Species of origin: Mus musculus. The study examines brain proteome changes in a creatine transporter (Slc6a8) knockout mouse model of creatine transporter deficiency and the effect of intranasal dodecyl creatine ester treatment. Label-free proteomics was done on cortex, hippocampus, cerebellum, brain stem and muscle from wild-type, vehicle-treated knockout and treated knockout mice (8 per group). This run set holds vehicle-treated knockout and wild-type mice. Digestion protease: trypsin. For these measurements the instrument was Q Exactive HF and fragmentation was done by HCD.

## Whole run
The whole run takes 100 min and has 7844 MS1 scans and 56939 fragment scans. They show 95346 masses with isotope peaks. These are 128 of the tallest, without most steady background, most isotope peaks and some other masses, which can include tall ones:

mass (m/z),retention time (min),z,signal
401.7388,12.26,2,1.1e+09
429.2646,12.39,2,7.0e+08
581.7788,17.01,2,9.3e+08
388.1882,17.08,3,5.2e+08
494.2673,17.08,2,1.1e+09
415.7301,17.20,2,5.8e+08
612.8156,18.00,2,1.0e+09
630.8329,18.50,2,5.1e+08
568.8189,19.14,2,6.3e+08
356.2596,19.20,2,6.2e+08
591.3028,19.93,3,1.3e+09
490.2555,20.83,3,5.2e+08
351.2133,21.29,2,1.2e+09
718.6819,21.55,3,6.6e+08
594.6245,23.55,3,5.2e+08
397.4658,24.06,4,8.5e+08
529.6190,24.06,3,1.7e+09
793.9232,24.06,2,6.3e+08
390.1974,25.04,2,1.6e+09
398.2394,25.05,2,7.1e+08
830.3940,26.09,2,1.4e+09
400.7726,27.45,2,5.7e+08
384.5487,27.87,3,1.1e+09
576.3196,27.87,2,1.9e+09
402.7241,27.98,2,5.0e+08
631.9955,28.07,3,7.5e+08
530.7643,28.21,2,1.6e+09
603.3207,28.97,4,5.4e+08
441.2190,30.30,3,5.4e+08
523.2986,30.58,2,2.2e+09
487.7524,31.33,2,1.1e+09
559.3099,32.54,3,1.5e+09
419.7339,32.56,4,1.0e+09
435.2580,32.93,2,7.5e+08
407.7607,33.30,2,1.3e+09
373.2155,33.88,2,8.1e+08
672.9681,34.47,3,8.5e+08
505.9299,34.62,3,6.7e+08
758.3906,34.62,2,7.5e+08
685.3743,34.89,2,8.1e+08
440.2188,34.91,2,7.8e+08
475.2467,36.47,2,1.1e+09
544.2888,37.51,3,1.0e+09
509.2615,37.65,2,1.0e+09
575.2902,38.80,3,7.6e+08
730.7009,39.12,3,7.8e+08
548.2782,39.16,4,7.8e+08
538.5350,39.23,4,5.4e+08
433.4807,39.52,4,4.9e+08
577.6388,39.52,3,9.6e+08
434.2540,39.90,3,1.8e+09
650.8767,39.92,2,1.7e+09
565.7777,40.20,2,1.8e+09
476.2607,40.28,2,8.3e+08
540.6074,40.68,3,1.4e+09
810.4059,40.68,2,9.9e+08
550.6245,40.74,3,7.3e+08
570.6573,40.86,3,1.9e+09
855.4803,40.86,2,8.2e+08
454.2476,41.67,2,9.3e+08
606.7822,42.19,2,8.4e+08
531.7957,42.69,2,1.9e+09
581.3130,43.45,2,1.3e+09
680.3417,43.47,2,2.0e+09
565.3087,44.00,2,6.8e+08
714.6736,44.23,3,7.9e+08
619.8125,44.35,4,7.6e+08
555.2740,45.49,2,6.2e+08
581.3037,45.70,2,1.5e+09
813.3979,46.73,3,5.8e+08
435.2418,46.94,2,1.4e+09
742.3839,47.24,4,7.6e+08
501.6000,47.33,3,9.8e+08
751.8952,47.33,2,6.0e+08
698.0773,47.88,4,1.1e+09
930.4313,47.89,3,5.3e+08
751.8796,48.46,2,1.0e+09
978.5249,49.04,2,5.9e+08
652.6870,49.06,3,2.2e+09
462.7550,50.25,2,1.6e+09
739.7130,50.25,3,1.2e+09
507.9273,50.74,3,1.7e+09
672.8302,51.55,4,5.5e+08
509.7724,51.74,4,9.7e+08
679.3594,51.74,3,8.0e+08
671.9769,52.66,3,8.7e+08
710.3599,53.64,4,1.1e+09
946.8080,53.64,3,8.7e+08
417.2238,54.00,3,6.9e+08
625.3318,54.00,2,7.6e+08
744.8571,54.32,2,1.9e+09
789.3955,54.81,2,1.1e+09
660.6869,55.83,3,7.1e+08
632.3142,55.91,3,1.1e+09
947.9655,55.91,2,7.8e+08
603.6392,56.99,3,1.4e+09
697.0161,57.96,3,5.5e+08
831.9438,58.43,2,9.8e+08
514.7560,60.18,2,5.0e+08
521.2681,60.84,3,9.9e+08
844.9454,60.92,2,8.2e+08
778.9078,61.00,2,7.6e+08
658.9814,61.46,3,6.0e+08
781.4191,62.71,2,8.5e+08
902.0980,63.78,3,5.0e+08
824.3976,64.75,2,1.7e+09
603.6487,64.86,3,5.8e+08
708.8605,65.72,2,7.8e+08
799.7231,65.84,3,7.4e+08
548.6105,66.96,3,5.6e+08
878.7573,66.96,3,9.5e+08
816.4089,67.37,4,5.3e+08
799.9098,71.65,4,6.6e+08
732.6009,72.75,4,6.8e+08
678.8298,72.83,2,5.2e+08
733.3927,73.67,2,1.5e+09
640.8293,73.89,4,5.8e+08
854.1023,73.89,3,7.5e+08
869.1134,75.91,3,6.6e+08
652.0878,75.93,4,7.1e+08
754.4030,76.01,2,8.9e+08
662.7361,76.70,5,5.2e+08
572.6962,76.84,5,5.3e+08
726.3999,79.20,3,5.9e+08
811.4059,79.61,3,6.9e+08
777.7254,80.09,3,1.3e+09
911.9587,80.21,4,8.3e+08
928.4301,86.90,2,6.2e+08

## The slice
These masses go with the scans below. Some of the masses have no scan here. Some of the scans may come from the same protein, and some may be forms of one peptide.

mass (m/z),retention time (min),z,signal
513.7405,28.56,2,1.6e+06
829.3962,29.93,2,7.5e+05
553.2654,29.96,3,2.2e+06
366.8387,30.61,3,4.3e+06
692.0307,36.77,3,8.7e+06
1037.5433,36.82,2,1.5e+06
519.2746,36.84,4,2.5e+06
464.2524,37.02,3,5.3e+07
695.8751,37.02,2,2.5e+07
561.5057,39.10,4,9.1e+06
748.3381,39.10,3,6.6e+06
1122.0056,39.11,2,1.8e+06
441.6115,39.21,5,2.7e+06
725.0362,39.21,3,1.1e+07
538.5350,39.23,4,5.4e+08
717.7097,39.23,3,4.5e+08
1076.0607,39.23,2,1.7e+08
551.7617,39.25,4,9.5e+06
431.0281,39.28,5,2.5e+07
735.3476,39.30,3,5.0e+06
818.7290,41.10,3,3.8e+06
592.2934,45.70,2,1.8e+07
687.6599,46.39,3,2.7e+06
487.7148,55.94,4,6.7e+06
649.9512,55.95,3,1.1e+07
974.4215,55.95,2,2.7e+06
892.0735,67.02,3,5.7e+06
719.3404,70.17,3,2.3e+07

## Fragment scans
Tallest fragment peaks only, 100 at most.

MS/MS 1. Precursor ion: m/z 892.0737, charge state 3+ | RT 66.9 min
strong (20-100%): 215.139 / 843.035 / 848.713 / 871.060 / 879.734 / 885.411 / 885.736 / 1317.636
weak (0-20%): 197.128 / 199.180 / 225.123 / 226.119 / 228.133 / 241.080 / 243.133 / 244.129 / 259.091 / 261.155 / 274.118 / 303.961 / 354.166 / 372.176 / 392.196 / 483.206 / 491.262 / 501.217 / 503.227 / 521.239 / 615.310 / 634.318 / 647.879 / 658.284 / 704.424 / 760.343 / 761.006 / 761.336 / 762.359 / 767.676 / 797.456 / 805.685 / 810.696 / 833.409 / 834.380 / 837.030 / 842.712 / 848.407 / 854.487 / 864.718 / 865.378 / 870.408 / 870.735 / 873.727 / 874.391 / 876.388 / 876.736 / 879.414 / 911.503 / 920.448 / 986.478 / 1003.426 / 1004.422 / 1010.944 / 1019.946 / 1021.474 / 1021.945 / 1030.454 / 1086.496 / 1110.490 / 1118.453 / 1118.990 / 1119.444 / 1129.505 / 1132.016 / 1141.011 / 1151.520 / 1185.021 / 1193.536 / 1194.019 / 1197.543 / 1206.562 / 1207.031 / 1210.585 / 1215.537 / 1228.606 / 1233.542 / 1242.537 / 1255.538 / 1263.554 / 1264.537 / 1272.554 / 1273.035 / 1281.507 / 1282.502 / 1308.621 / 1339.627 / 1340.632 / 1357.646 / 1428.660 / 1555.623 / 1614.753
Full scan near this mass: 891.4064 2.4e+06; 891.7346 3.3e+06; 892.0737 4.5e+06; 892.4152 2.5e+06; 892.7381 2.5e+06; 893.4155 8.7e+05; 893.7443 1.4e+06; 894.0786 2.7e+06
Fragment matches:
- 215.139: a2
- 225.123: b2-H2O
- 243.133: b2
- 244.129: y2-NH3
- 261.155: y2
- 354.166: b3-H2O
- 372.176: b3
- 483.206: b4-H2O
- 501.217: b4
- 870.735: precursor-CH4SO+++
- 986.478: b8
- 1021.945: y19-H2O++
- 1210.585: b10-H2O
- 1228.606: b10
- 1255.538: b23-H2O++
- 1264.537: b23++
- 1339.627: b11-H2O
- 1340.632: b11-NH3
- 1357.646: b11
Possible identities:
1) ELEEISERLEEAGGATSAQIEM(+15.99)NK, carrying an aluminium ion in place of three protons (+23.958 Da) at an undetermined site	40%
2) anything else	60%

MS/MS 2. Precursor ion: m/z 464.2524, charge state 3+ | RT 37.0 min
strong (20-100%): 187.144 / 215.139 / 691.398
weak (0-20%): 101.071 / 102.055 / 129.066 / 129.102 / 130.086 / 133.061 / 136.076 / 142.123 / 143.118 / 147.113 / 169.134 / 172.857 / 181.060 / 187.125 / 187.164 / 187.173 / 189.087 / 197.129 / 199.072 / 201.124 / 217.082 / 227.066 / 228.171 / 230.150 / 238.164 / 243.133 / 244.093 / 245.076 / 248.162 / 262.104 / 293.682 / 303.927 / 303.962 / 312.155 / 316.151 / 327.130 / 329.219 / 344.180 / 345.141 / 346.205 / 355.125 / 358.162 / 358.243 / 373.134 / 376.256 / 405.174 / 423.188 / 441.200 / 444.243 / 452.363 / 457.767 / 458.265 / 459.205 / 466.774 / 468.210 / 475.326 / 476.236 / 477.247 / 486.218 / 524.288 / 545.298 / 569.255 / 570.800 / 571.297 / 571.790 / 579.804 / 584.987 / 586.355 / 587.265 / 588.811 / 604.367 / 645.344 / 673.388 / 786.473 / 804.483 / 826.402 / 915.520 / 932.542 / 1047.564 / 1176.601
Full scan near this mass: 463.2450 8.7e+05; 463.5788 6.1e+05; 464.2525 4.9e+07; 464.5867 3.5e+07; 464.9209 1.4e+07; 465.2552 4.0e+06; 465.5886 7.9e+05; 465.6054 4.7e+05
Fragment matches:
- 101.071: Imm-Q
- 102.055: Imm-E
- 129.102: y1-H2O
- 130.086: y1-NH3
- 147.113: y1
- 187.144: a2
- 189.087: internal-SE-CO
- 197.129: b2-H2O
- 199.072: internal-SE-H2O
- 201.124: internal-LS
- 215.139: b2
- 217.082: internal-SE
- 227.066: internal-ED-H2O
- 228.171: internal-VK
- 230.150: y2-H2O
- 238.164: y4++
- 243.133: internal-LE
- 244.093: internal-DQ
- 245.076: internal-ED
- 248.162: y2
- 293.682: y5-H2O++
- 316.151: internal-SEV
- 329.219: internal-VKT
- 344.180: b3
- 346.205: y6++
- 355.125: internal-EDQ-H2O
- 358.162: internal-LED
- 358.243: y3-H2O
- 373.134: internal-EDQ
- 376.256: y3
- 441.200: b4-H2O
- 444.243: internal-SEVK
- 457.767: y8-H2O++
- 458.265: y8-NH3++
- 459.205: b4
- 466.774: y8++
- 475.326: y4
- 486.218: internal-LEDQ
- 524.288: y9++
- 569.255: b5-H2O
- 579.804: y10-H2O++
- 586.355: y5-H2O
- 587.265: b5
- 588.811: y10++
- 604.367: y5
- 645.344: y11++
- 673.388: y6-H2O
- 691.398: y6
- 786.473: y7-H2O
- 804.483: y7
- 915.520: y8-NH3
- 932.542: y8
- 1047.564: y9
- 1176.601: y10
Possible identities:
1) TLEDQLSEVKTK	99%

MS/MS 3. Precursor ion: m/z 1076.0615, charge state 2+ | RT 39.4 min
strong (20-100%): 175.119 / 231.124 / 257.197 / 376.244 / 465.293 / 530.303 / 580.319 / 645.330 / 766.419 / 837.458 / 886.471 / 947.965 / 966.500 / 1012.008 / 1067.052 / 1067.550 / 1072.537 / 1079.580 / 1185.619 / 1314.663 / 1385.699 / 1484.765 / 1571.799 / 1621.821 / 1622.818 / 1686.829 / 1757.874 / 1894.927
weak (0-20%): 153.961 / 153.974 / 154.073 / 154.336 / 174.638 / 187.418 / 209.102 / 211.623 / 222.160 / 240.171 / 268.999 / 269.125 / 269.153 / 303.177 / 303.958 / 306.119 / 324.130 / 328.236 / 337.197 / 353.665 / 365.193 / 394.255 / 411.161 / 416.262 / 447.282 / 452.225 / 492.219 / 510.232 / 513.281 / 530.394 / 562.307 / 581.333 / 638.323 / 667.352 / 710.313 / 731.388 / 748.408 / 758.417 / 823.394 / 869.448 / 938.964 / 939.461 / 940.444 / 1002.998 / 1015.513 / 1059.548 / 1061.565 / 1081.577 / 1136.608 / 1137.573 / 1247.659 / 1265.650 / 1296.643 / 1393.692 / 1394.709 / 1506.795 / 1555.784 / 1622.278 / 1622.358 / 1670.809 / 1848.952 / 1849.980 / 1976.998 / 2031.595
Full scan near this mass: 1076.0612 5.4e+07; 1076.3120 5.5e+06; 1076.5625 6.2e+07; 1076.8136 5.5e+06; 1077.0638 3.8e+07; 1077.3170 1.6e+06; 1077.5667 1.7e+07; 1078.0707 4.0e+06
Fragment matches:
- 175.119: y1
- 209.102: internal-HA
- 240.171: b2-NH3
- 257.197: b2
- 303.177: y2
- 324.130: internal-HAD
- 337.197: internal-KHA
- 376.244: b3-H2O
- 394.255: b3
- 411.161: internal-HADS
- 416.262: y3
- 447.282: b4-H2O
- 452.225: internal-KHAD
- 465.293: b4
- 513.281: y4-NH3
- 530.303: y4
- 562.307: b5-H2O
- 580.319: b5
- 645.330: y5
- 667.352: b6
- 748.408: b7-H2O
- 758.417: y6
- 766.419: b7
- 837.458: b8
- 869.448: y7-NH3
- 886.471: y7
- 938.964: y17-H2O++
- 939.461: y17-NH3++
- 947.965: y17++
- 966.500: b9
- 1002.998: y18-H2O++
- 1012.008: y18++
- 1015.513: y8
- 1061.565: b10-H2O
- 1067.052: precursor-H2O++
- 1067.550: precursor-NH3++
- 1072.537: y9
- 1079.580: b10
- 1136.608: b11
- 1185.619: y10
- 1265.650: b12
- 1296.643: y11-H2O
- 1314.663: y11
- 1385.699: y12
- 1393.692: b13
- 1484.765: y13
- 1506.795: b14
- 1571.799: y14
- 1621.821: b15
- 1622.818: b15 M+1
- 1686.829: y15
- 1757.874: y16
- 1848.952: b17
- 1894.927: y17
- 1976.998: b18
Possible identities:
1) KKHADSVAELGEQIDNLQR	99%

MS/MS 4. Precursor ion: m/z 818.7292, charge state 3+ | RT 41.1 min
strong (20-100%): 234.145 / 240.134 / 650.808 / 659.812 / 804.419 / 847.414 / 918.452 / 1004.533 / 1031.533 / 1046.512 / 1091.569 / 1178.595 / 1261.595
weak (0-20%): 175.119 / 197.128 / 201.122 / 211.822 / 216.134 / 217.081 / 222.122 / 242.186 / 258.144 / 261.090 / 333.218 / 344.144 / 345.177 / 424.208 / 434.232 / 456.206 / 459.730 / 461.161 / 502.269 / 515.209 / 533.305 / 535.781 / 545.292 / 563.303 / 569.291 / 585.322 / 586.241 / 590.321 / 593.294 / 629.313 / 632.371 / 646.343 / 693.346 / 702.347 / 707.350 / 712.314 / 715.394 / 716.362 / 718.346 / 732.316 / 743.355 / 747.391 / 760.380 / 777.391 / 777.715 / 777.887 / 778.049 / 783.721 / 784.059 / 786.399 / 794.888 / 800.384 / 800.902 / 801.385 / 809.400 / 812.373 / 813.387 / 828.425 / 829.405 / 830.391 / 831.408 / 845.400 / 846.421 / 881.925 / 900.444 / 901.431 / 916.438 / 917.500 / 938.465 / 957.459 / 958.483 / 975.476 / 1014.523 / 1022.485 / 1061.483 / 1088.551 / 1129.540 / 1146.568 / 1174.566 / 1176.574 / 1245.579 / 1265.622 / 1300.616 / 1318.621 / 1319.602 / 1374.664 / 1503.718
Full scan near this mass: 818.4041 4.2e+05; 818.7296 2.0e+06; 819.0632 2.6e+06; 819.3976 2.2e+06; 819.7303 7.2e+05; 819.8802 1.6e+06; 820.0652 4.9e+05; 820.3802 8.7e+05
Fragment matches:
- 216.134: y2-H2O
- 234.145: y2
- 240.134: b2-H2O
- 258.144: b2
- 333.218: y3
- 344.144: internal-IDD
- 345.177: b3
- 424.208: y7-H2O++
- 456.206: b4-H2O
- 502.269: internal-ELKM
- 535.781: b9-H2O++
- 545.292: y5-H2O
- 563.303: y5
- 569.291: b5-H2O
- 593.294: b10-H2O++
- 650.808: b11-H2O++
- 659.812: b11++
- 707.350: b12-H2O++
- 715.394: b6
- 716.362: b12++
- 743.355: b13-NH3++
- 828.425: b7-H2O
- 829.405: b7-NH3
- 957.459: b8-H2O
- 975.476: b8
- 1046.512: y18-H2O++
- 1061.483: b18++
- 1088.551: b9
- 1300.616: b11-H2O
- 1318.621: b11
Possible identities:
1) EKSELKMEIDDLASNM(+57.02)ETVSK	70%
2) anything else	30%

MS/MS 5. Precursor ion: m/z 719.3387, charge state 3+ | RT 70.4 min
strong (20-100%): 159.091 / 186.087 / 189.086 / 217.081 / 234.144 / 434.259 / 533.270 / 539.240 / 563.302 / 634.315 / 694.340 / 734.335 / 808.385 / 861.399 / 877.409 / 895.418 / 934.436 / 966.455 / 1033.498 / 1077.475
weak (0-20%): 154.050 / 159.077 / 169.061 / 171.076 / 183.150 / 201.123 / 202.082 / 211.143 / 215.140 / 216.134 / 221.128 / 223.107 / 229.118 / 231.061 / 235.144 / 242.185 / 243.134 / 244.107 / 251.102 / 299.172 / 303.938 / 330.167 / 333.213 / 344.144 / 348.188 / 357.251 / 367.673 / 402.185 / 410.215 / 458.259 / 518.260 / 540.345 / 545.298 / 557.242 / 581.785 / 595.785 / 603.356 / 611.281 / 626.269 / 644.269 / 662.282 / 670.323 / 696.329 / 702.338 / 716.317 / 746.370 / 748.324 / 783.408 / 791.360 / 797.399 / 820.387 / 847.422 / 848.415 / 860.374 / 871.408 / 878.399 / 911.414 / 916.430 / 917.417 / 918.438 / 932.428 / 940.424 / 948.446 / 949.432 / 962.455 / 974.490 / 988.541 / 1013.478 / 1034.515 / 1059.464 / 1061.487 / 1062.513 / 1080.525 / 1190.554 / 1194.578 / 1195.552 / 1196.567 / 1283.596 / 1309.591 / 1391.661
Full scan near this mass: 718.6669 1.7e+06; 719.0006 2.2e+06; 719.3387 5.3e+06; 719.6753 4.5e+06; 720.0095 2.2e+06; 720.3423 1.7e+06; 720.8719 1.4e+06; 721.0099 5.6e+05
Fragment matches:
- 159.077: internal-AS
- 189.086: a2
- 201.123: internal-TV
- 202.082: internal-SN
- 215.140: internal-EL-CO
- 216.134: y2-H2O
- 217.081: b2
- 229.118: internal-ID
- 231.061: internal-DD
- 234.144: y2
- 242.185: internal-LK
- 243.134: internal-EL
- 330.167: b3
- 333.213: y3
- 344.144: internal-IDD
- 367.673: b6++
- 434.259: y4
- 458.259: b4
- 518.260: internal-ELKM(+15.99)
- 539.240: b9++
- 545.298: y5-H2O
- 563.302: y5
- 595.785: b10++
- 694.340: y6
- 734.335: b6
- 791.360: y7-NH3
- 808.385: y7
- 847.422: b7
- 877.409: y8-H2O
- 878.399: y8-NH3
- 895.418: y8
- 948.446: y9-H2O
- 949.432: y9-NH3
- 962.455: b8
- 966.455: y9
- 1013.478: b9-CH4SO
- 1059.464: b9-H2O
- 1062.513: y10-NH3
- 1077.475: b9
- 1190.554: b10
- 1309.591: y12
Possible identities:
1) SELKM(+15.99)EIDDLASNMETVSK	99%

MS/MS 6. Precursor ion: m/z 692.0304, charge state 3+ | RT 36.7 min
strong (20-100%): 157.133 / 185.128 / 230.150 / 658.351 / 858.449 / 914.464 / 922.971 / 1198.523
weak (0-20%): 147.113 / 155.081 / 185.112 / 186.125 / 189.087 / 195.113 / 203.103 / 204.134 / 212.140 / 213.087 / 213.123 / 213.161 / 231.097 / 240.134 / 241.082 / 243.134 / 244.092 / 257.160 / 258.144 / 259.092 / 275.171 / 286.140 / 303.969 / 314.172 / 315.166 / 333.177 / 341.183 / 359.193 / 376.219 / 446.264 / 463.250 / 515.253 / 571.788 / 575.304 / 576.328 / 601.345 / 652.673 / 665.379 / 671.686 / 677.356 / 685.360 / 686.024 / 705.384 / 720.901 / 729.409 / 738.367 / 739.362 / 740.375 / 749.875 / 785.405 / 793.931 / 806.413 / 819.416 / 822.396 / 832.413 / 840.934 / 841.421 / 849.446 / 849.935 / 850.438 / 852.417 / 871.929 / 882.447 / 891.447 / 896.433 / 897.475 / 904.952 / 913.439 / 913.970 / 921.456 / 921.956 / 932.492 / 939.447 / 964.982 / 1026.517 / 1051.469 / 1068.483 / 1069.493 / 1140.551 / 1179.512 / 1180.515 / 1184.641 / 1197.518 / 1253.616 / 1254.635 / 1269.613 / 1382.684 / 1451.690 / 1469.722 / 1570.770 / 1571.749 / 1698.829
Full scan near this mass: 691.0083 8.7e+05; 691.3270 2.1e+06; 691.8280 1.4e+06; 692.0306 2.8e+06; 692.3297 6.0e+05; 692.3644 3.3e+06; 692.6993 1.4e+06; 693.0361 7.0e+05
Fragment matches:
- 147.113: y1
- 189.087: internal-ST
- 212.140: b2-H2O
- 213.123: b2-NH3
- 230.150: b2
- 231.097: internal-EE-CO
- 241.082: internal-EE-H2O
- 243.134: internal-EL
- 244.092: internal-NE
- 257.160: y2-H2O
- 258.144: y2-NH3
- 259.092: internal-EE
- 275.171: y2
- 341.183: b3-H2O
- 359.193: b3
- 376.219: y3
- 463.250: y4
- 515.253: b8++
- 571.788: b9++
- 576.328: y5
- 601.345: y10++
- 658.351: y16+++
- 665.379: y11++
- 685.360: b11++
- 686.024: precursor-H2O+++
- 705.384: y6
- 720.901: y12-NH3++
- 729.409: y12++
- 749.875: b12++
- 785.405: y13-NH3++
- 793.931: y13++
- 806.413: b13++
- 819.416: y7
- 840.934: b14-H2O++
- 841.421: b14-NH3++
- 849.446: y14-H2O++
- 849.935: b14++
- 850.438: b14++ M+1
- 858.449: y14++
- 891.447: b15-H2O++
- 913.970: y15-H2O++
- 914.464: y15-NH3++
- 922.971: y15++
- 932.492: y8
- 1184.641: y10-NH3
Possible identities:
1) TKEEEQQRLINELSTQK	99%
Apparently also in the isolation window: ALEESNYELEGK (2+), giving b2 185.128, y2 204.134, b3 314.172, y3 333.177, y5 575.304, y6 738.367, y8 939.447, y9 1068.483

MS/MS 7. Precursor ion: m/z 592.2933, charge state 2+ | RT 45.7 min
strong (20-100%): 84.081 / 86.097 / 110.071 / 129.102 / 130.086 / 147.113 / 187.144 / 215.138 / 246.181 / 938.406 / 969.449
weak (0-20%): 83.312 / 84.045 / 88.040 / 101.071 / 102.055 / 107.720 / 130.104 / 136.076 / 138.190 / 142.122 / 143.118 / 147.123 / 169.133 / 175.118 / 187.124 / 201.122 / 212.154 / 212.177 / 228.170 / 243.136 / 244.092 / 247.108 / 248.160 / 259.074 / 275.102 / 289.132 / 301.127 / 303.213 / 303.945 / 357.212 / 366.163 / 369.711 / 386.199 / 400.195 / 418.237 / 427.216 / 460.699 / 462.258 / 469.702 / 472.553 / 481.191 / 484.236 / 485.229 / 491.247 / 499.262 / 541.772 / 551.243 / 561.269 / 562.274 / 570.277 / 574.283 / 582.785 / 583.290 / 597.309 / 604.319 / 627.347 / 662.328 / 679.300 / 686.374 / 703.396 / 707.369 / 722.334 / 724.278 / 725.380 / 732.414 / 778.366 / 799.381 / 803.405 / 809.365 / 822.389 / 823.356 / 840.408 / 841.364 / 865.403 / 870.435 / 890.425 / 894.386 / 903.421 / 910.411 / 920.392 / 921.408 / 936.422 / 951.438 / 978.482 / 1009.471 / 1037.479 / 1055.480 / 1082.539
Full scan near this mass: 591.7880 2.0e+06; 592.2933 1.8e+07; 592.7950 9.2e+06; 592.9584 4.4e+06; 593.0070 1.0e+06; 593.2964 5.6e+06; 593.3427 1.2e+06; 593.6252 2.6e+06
Relative to scan 2, the neutral mass is about 207.16 Da lighter. Shared peaks include scan 2's b2 and y1. Moved by the same mass, divided by the ion's charge: scan 2's y10 to 969.449 (y8 here), y10++ to 485.229 (y8++ here), y11++ to 541.772 (y9++ here).
Fragment matches:
- 84.045: Imm-E-H2O
- 84.081: Imm-K-NH3
- 86.097: Imm-L/I
- 88.040: Imm-D
- 101.071: Imm-Q
- 102.055: Imm-E
- 129.102: y1-H2O
- 130.086: y1-NH3
- 130.104: y1-H2O M+1
- 147.113: y1
- 187.144: a2
- 201.122: internal-LS
- 215.138: b2
- 228.170: y2-H2O
- 244.092: internal-DQ
- 246.181: y2
- 357.212: y3-H2O
- 366.163: b3
- 462.258: y4
- 481.191: b4
- 485.229: y8++
- 541.772: y9++
- 583.290: precursor-H2O++
- 686.374: y6-NH3
- 703.396: y6
- 722.334: b6
- 809.365: b7
- 910.411: a8
- 920.392: b8-H2O
- 938.406: b8
- 951.438: y8-H2O
- 969.449: y8
- 1037.479: b9
- 1082.539: y9
Possible identities:
1) TLEDQLSEVK + a sodium ion in place of a proton (+21.982 Da) (site open)	90%

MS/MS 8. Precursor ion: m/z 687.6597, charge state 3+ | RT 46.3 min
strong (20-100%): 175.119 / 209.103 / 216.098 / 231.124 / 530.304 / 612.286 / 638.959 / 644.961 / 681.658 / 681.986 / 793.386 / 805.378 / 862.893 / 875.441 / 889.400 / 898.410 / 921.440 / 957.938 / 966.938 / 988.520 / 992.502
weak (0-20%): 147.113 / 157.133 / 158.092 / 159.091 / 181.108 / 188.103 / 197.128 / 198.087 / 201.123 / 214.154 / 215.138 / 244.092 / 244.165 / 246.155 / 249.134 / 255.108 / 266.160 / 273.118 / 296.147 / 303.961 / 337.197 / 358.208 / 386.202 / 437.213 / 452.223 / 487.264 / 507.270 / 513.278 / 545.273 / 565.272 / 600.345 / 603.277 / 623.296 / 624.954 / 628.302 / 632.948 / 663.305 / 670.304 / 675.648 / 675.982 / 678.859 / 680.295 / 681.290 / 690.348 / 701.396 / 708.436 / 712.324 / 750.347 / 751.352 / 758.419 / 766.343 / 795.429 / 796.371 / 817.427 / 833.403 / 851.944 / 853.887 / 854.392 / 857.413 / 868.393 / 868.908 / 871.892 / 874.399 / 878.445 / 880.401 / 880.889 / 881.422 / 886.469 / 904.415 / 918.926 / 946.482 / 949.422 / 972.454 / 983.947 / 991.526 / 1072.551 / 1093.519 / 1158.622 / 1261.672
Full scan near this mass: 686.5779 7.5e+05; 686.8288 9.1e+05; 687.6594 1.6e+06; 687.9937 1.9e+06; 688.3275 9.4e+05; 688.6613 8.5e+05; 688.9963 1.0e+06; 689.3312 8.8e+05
Fragment matches: -
Possible identities: unidentified

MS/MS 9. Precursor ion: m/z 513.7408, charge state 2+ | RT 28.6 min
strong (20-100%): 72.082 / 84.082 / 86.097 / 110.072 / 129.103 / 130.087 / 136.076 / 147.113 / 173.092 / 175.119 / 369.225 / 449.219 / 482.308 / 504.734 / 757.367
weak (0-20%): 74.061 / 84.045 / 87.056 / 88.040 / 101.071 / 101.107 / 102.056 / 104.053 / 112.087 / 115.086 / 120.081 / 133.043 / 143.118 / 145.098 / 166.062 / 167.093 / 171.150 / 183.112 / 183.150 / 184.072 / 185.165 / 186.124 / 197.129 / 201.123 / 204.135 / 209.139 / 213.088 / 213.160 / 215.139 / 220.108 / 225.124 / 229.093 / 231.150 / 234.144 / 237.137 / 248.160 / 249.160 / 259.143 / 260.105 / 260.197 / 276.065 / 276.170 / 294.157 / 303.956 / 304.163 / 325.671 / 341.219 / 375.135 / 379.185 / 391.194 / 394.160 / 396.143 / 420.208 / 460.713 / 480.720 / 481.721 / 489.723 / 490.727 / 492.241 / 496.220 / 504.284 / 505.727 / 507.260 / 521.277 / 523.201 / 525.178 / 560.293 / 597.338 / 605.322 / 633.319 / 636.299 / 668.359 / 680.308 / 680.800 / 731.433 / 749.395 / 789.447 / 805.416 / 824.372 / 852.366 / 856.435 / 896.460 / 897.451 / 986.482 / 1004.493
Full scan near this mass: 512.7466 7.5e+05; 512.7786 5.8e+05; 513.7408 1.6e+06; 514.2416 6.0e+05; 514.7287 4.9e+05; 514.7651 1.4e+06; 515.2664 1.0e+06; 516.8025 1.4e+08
Fragment matches:
- 84.045: Imm-E-H2O
- 86.097: Imm-L/I
- 102.056: Imm-E
- 112.087: Imm-R-NH3
- 175.119: y1
- 304.163: y2
- 391.194: y3
- 394.160: b3
- 504.284: y4
- 504.734: precursor-H2O++
- 523.201: b4
- 633.319: y5
- 824.372: a7
- 852.366: b7
Possible identities:
1) ELEEISER + a sodium ion in place of a proton (+21.982 Da) (site open)	15%
2) ELEELSER and a sodium ion in place of a proton (+21.982 Da), position not fixed by the fragments	15%
3) anything else	70%

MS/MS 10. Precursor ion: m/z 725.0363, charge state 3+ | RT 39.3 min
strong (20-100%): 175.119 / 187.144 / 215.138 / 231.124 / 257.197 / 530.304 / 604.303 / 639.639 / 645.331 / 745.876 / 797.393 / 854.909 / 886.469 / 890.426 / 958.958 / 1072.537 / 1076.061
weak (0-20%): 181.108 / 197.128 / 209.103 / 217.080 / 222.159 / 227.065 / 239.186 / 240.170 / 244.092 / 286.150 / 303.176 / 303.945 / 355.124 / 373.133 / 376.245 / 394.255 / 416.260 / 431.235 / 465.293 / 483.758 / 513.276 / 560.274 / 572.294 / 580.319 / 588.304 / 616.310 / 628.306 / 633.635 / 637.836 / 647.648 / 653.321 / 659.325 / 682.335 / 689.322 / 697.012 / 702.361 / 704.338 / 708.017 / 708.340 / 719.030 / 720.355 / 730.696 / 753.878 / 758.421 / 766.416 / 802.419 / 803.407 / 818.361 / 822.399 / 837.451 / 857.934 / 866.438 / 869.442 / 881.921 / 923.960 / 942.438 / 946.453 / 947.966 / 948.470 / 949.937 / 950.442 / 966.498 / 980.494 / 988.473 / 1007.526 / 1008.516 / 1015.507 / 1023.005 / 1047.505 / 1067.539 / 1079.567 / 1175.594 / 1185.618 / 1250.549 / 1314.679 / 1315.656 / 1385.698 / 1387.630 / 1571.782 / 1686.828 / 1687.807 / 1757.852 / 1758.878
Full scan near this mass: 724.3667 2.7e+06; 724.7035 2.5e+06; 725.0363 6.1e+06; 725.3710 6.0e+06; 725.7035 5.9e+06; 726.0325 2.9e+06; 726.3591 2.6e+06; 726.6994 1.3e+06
Compared with scan 3, the neutral mass is about 21.98 Da heavier. Shared peaks include that scan's y3, y4, y5, y6, y7, y8, y9 and y10. Shifted by that mass, divided by the ion's charge: that scan's b9 to 988.473, y17++ to 958.958, y18++ to 1023.005.
Fragment matches:
- 175.119: y1
- 181.108: internal-HA-CO
- 209.103: internal-HA
- 239.186: b2-H2O
- 240.170: b2-NH3
- 257.197: b2
- 286.150: y2-NH3
- 303.176: y2
- 376.245: b3-H2O
- 394.255: b3
- 416.260: y3
- 465.293: b4
- 513.276: y4-NH3
- 530.304: y4
- 580.319: b5
- 628.306: y5-NH3
- 639.639: y17+++
- 645.331: y5
- 682.335: y18+++
- 704.338: y12++
- 708.340: b13++
- 719.030: precursor-H2O+++
- 753.878: y13++
- 758.421: y6
- 766.416: b7
- 797.393: y14++
- 822.399: b15++
- 837.451: b8
- 854.909: y15++
- 869.442: y7-NH3
- 881.921: y16-NH3++
- 886.469: y7
- 890.426: y16++
- 949.937: y17-H2O++
- 950.442: y17-NH3++
- 958.958: y17++
- 988.473: b9
- 1015.507: y8
- 1023.005: y18++
- 1072.537: y9
- 1185.618: y10
- 1757.852: b16
Possible identities:
1) KKHADSVAELGEQIDNLQR, carrying a sodium ion in place of a proton (+21.982 Da) at an undetermined site	90%

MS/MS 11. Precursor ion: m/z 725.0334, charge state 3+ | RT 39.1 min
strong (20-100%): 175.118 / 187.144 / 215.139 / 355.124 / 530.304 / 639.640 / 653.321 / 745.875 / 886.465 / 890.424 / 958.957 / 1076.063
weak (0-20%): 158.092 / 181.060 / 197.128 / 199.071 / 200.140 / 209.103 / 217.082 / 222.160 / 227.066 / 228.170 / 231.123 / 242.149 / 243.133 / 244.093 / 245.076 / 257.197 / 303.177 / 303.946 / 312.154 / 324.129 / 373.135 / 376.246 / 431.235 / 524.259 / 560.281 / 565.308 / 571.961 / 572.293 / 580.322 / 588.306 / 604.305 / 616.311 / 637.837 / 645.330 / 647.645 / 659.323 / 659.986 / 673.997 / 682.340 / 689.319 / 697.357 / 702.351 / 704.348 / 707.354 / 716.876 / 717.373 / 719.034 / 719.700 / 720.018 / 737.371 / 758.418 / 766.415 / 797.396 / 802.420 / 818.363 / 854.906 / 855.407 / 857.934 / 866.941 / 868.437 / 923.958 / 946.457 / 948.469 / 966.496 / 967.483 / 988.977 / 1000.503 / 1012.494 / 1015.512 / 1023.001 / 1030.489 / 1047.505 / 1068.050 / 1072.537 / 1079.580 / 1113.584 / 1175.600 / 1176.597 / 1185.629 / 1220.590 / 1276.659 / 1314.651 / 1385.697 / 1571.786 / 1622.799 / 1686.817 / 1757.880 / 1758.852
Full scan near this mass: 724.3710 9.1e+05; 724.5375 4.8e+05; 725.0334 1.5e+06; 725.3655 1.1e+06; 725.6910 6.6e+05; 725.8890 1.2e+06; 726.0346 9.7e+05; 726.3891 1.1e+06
Fragment matches: -
Possible identities: no confident match

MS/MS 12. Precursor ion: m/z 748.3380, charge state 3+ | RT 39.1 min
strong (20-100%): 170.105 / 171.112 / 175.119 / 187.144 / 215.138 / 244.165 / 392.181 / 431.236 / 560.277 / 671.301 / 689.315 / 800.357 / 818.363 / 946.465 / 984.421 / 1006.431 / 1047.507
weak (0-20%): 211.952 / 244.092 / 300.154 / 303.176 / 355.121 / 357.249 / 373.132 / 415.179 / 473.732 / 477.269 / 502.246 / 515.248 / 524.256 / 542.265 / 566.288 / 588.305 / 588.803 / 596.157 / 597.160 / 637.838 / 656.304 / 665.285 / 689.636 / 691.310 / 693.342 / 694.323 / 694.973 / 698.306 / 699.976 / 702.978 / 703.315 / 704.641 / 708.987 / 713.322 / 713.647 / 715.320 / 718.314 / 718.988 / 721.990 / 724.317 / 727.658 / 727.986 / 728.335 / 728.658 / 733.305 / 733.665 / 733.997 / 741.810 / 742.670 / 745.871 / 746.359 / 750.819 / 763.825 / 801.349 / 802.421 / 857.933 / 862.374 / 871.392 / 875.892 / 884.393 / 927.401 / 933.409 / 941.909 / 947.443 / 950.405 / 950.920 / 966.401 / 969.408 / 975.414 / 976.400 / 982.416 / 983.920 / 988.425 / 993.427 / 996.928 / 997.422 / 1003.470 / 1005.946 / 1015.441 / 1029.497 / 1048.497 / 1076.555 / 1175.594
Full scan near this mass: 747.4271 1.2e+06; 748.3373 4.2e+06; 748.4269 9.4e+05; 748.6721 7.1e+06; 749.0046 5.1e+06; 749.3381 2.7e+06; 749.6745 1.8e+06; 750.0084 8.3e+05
Fragment matches:
- 175.119: y1
- 187.144: a2
- 215.138: b2
- 303.176: y2
- 431.236: y3
- 473.732: y7++
- 515.248: y8-H2O++
- 524.256: y8++
- 542.265: y4-H2O
- 560.277: y4
- 588.305: y9++
- 588.803: y9++ M+1
- 637.838: y10++
- 671.301: y5-H2O
- 689.315: y5
- 713.322: b12++
- 742.670: precursor-NH3+++
- 745.871: y12++
- 800.357: y6-H2O
- 802.421: y13++
- 818.363: y6
- 857.933: y14-NH3++
- 941.909: y15-NH3++
- 946.465: y7
- 950.405: y15++
- 1006.431: y16-NH3++
- 1029.497: y8-H2O
- 1047.507: y8
- 1175.594: y9
Possible identities:
1) TLEDQLSEVKTKEEEQQR and an iron(III) ion in place of three protons (+52.911 Da), position not fixed by the fragments	90%

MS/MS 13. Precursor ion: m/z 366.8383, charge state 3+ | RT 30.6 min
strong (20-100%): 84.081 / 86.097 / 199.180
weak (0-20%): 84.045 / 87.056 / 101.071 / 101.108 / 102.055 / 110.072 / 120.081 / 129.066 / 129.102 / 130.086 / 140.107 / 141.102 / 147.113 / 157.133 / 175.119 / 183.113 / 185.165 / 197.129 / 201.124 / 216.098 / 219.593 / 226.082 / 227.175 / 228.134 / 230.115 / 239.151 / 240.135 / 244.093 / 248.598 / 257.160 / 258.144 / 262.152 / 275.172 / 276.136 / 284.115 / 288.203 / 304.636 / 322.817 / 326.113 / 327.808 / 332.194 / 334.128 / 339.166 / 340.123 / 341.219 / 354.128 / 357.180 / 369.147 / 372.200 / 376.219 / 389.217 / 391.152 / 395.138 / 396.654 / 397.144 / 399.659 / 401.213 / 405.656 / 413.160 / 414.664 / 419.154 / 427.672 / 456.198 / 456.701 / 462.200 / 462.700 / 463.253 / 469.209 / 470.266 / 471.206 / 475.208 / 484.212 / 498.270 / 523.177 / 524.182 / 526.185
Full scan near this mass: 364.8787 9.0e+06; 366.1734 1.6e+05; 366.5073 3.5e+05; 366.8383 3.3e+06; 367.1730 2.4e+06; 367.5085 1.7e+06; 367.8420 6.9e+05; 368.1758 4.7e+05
Compared with scan 6, this peptide measures about 975.58 Da lighter. Shared peaks include scan 6's y1, y2, y3 and y4.
Fragment matches:
- 84.045: Imm-Q-NH3
- 84.081: Imm-K-NH3
- 86.097: Imm-L/I
- 87.056: Imm-N
- 101.071: Imm-Q
- 101.108: Imm-K
- 129.102: y1-H2O
- 130.086: y1-NH3
- 147.113: y1
- 183.113: internal-LS-H2O
- 199.180: a2
- 201.124: internal-LS
- 227.175: b2
- 228.134: internal-IN
- 230.115: internal-TQ
- 257.160: y2-H2O
- 258.144: y2-NH3
- 275.172: y2
- 341.219: b3
- 376.219: y3
- 427.672: y7-H2O++
- 463.253: y4
- 484.212: y8-H2O++
- 523.177: b4
Possible identities:
1) LINELSTQK with an iron(III) ion in place of three protons (+52.911 Da) (unlocalised)	75%
2) anything else	25%

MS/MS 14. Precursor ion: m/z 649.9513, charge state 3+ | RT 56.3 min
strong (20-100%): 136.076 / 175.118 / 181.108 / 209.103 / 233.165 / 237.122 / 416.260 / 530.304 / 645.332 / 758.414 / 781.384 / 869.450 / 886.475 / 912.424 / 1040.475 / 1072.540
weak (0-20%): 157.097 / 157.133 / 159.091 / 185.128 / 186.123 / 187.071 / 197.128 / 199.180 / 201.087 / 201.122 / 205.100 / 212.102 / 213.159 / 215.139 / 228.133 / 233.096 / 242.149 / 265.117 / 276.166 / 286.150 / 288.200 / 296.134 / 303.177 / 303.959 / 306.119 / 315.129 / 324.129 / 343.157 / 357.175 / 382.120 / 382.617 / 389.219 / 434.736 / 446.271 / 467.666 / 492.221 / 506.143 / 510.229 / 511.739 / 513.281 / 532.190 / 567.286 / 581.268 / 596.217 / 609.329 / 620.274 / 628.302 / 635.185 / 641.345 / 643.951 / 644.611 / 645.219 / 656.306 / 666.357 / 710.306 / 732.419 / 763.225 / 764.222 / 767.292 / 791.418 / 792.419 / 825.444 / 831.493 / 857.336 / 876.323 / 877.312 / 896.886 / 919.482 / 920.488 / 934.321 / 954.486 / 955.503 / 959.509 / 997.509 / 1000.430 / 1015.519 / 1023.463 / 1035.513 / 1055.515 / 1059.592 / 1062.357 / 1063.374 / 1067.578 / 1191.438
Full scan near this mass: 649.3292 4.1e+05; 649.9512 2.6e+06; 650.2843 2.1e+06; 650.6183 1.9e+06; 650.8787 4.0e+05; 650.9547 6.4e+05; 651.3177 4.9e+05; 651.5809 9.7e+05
Relative to scan 3, this peptide measures about 203.28 Da lighter. The peaks in common include that scan's y2, y3, y4, y5, y6, y7, y8 and y9. Moved by the same mass: scan 3's b9 to 763.225 (b7 here), b12 to 1062.357 (b10 here).
Fragment matches:
- 175.118: y1
- 181.108: a2
- 187.071: internal-AD
- 209.103: b2
- 228.133: internal-NL
- 242.149: internal-QI
- 286.150: y2-NH3
- 296.134: a3
- 303.177: y2
- 306.119: b3-H2O
- 315.129: internal-GEQ
- 324.129: b3
- 357.175: internal-QID
- 382.120: b7++
- 416.260: y3
- 434.736: y7-H2O++
- 492.221: b5-H2O
- 510.229: b5
- 513.281: y4-NH3
- 530.304: y4
- 581.268: b6
- 628.302: y5-NH3
- 643.951: precursor-H2O+++
- 645.332: y5
- 758.414: y6
- 763.225: b7
- 869.450: y7-NH3
- 886.475: y7
- 896.886: y16-H2O++
- 997.509: y8-H2O
- 1015.519: y8
- 1055.515: y9-NH3
- 1062.357: b10
- 1072.540: y9
Possible identities:
1) HADSVAELGEQIDNLQR, carrying an iron(III) ion in place of three protons (+52.911 Da) at an undetermined site	90%

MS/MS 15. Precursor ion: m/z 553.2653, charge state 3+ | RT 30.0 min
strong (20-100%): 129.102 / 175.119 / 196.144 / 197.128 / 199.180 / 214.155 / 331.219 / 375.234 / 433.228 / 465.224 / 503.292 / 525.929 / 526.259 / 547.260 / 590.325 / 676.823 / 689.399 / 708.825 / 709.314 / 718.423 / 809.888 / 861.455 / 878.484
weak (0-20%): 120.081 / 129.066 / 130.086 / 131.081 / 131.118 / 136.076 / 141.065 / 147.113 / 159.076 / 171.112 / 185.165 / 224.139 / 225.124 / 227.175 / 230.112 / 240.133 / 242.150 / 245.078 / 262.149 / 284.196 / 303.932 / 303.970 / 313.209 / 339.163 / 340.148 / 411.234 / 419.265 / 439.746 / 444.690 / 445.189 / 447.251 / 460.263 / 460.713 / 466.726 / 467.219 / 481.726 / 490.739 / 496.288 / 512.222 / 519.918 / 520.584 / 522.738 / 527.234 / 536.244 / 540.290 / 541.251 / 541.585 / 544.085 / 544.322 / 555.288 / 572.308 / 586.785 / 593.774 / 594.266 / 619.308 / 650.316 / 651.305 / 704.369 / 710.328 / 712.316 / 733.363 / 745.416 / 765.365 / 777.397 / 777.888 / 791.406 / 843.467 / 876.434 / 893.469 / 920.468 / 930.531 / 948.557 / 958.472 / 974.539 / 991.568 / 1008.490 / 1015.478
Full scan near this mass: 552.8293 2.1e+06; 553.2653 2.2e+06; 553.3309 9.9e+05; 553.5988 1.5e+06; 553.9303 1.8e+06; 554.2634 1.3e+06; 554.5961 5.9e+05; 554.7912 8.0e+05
Fragment matches:
- 175.119: y1
- 214.155: a2
- 224.139: b2-H2O
- 225.124: b2-NH3
- 242.150: b2
- 262.149: y2
- 339.163: b3-H2O
- 340.148: b3-NH3
- 375.234: y3
- 490.739: y9-CH4SO++
- 503.292: y4
- 522.738: y9++
- 547.260: precursor-H2O+++
- 572.308: y5-H2O
- 586.785: y10++
- 590.325: y5
- 619.308: y11-CH4SO++
- 651.305: y11++
- 676.823: y12-CH4SO++
- 689.399: y6
- 708.825: y12++
- 733.363: y13-CH4SO++
- 765.365: y13++
- 843.467: y8-CH4SO
Possible identities:
1) QLDEKDAM(+15.99)VSQLSR plus a sodium ion in place of a proton (+21.982 Da), site not determined	90%

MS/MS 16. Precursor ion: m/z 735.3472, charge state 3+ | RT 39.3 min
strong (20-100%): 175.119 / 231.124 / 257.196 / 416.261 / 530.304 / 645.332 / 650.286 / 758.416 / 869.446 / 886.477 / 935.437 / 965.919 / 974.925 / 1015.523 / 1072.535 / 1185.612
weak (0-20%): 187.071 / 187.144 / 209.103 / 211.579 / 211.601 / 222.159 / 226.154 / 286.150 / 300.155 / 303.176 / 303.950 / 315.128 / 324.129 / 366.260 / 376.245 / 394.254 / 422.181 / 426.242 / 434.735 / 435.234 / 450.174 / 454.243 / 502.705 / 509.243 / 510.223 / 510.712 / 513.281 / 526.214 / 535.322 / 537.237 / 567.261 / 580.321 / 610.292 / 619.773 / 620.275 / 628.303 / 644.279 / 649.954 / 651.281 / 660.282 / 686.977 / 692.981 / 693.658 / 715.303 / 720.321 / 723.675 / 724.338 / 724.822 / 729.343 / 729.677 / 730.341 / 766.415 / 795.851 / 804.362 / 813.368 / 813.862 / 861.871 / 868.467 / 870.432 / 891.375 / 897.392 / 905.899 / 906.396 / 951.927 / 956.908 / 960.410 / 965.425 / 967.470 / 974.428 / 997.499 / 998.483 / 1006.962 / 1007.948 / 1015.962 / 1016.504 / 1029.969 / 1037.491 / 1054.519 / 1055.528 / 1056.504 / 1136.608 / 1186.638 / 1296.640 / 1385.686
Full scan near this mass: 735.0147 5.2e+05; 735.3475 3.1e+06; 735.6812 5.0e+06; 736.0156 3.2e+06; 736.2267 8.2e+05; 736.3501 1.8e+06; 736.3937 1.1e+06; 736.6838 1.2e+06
Against scan 3, this peptide measures about 52.91 Da heavier. Recurring here: that scan's y3, y4, y5, y6, y7, y8, y9 and y10. Moved by the same mass, divided by the ion's charge: scan 3's y17++ to 974.428.
Fragment matches:
- 175.119: y1
- 187.071: internal-AD
- 209.103: internal-HA
- 257.196: b2
- 286.150: y2-NH3
- 300.155: internal-LGE
- 303.176: y2
- 315.128: internal-GEQ
- 324.129: internal-HAD
- 366.260: a3
- 376.245: b3-H2O
- 394.254: b3
- 416.261: y3
- 434.735: y7-H2O++
- 435.234: y7-NH3++
- 513.281: y4-NH3
- 530.304: y4
- 580.321: b5
- 628.303: y5-NH3
- 645.332: y5
- 649.954: y17+++
- 650.286: y17+++ M+1
- 651.281: b12-NH3++
- 715.303: b13-NH3++
- 729.343: precursor-H2O+++
- 729.677: precursor-NH3+++
- 758.416: y6
- 766.415: b7
- 861.871: y15-NH3++
- 868.467: y7-H2O
- 869.446: y7-NH3
- 886.477: y7
- 897.392: y16-NH3++
- 905.899: y16++
- 906.396: y16++ M+1
- 965.425: y17-H2O++
- 965.919: y17-NH3++
- 974.428: y17++
- 997.499: y8-H2O
- 998.483: y8-NH3
- 1006.962: b18-NH3++
- 1015.523: y8
- 1029.969: y18-NH3++
- 1054.519: y9-H2O
- 1055.528: y9-NH3
- 1072.535: y9
- 1185.612: y10
Possible identities:
1) KKHADSVAELGEQIDNLQR + an iron(III) ion in place of three protons (+52.911 Da) (site open)	90%

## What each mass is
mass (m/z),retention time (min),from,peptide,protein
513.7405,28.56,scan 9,ELEEISER with a sodium ion in place of a proton (+21.982 Da); the site is not settled (only a guess),"Myh4 (or a close relative), if the peptide is right"
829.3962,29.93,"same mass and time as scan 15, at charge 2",QLDEKDAM(+15.99)VSQLSR + a sodium ion in place of a proton (+21.982 Da) (site open),Myh4
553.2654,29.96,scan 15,QLDEKDAM(+15.99)VSQLSR + a sodium ion in place of a proton (+21.982 Da) (site open),Myh4
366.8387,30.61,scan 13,"LINELSTQK plus an iron(III) ion in place of three protons (+52.911 Da), site not determined (uncertain)","Myh4, if the peptide is right"
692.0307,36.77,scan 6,TKEEEQQRLINELSTQK,Myh4
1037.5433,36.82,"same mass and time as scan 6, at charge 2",TKEEEQQRLINELSTQK,Myh4
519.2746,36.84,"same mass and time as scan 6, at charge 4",TKEEEQQRLINELSTQK,Myh4
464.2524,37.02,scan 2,TLEDQLSEVKTK,Myh4
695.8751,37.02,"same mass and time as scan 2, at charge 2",TLEDQLSEVKTK,Myh4
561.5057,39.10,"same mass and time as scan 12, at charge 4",TLEDQLSEVKTKEEEQQR with an iron(III) ion in place of three protons (+52.911 Da); the site is not settled,Myh4
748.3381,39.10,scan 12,TLEDQLSEVKTKEEEQQR + an iron(III) ion in place of three protons (+52.911 Da) (site open),Myh4
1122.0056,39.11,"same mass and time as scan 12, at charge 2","TLEDQLSEVKTKEEEQQR and an iron(III) ion in place of three protons (+52.911 Da), position not fixed by the fragments",Myh4
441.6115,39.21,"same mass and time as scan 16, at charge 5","KKHADSVAELGEQIDNLQR and an iron(III) ion in place of three protons (+52.911 Da), position not fixed by the fragments",Myh4 (or a close relative)
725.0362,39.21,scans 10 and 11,"KKHADSVAELGEQIDNLQR plus a sodium ion in place of a proton (+21.982 Da), site not determined",Myh4 (or a close relative)
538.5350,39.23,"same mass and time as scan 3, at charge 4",KKHADSVAELGEQIDNLQR,Myh4 (or a close relative)
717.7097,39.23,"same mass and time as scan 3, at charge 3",KKHADSVAELGEQIDNLQR,Myh4 (or a close relative)
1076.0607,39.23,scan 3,KKHADSVAELGEQIDNLQR,Myh4 (or a close relative)
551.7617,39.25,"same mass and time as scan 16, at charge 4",KKHADSVAELGEQIDNLQR + an iron(III) ion in place of three protons (+52.911 Da) (site open),Myh4 (or a close relative)
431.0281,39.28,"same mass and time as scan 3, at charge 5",KKHADSVAELGEQIDNLQR,Myh4 (or a close relative)
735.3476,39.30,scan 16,"KKHADSVAELGEQIDNLQR, carrying an iron(III) ion in place of three protons (+52.911 Da) at an undetermined site",Myh4 (or a close relative)
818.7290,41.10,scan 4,EKSELKMEIDDLASNM(+57.02)ETVSK (uncertain),"Myh4, if the peptide is right"
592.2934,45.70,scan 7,TLEDQLSEVK with a sodium ion in place of a proton (+21.982 Da); the site is not settled,Myh4
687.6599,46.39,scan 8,not assigned,-
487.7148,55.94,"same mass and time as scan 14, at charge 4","HADSVAELGEQIDNLQR, carrying an iron(III) ion in place of three protons (+52.911 Da) at an undetermined site",Myh4 (or a close relative)
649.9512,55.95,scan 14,"HADSVAELGEQIDNLQR plus an iron(III) ion in place of three protons (+52.911 Da), site not determined",Myh4 (or a close relative)
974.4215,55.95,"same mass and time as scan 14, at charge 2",HADSVAELGEQIDNLQR + an iron(III) ion in place of three protons (+52.911 Da) (site open),Myh4 (or a close relative)
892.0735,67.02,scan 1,ELEEISERLEEAGGATSAQIEM(+15.99)NK with an aluminium ion in place of three protons (+23.958 Da) (unlocalised) (only a guess),"Myh4 (or a close relative), if the peptide is right"
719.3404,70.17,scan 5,SELKM(+15.99)EIDDLASNMETVSK,Myh4

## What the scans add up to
- Scans 2, 3, 5, 6, 7, 10, 12, 14, 15 and 16: 8 peptides of Myosin-4 (Myh4, Q5SX39). These scans cover residues 1198-1216, 1226-1244, 1255-1281 and 1294-1307 of its 1939 residues. 2 of the peptides could also come from a close relative. Scans 1, 4, 9 and 13 may belong here too.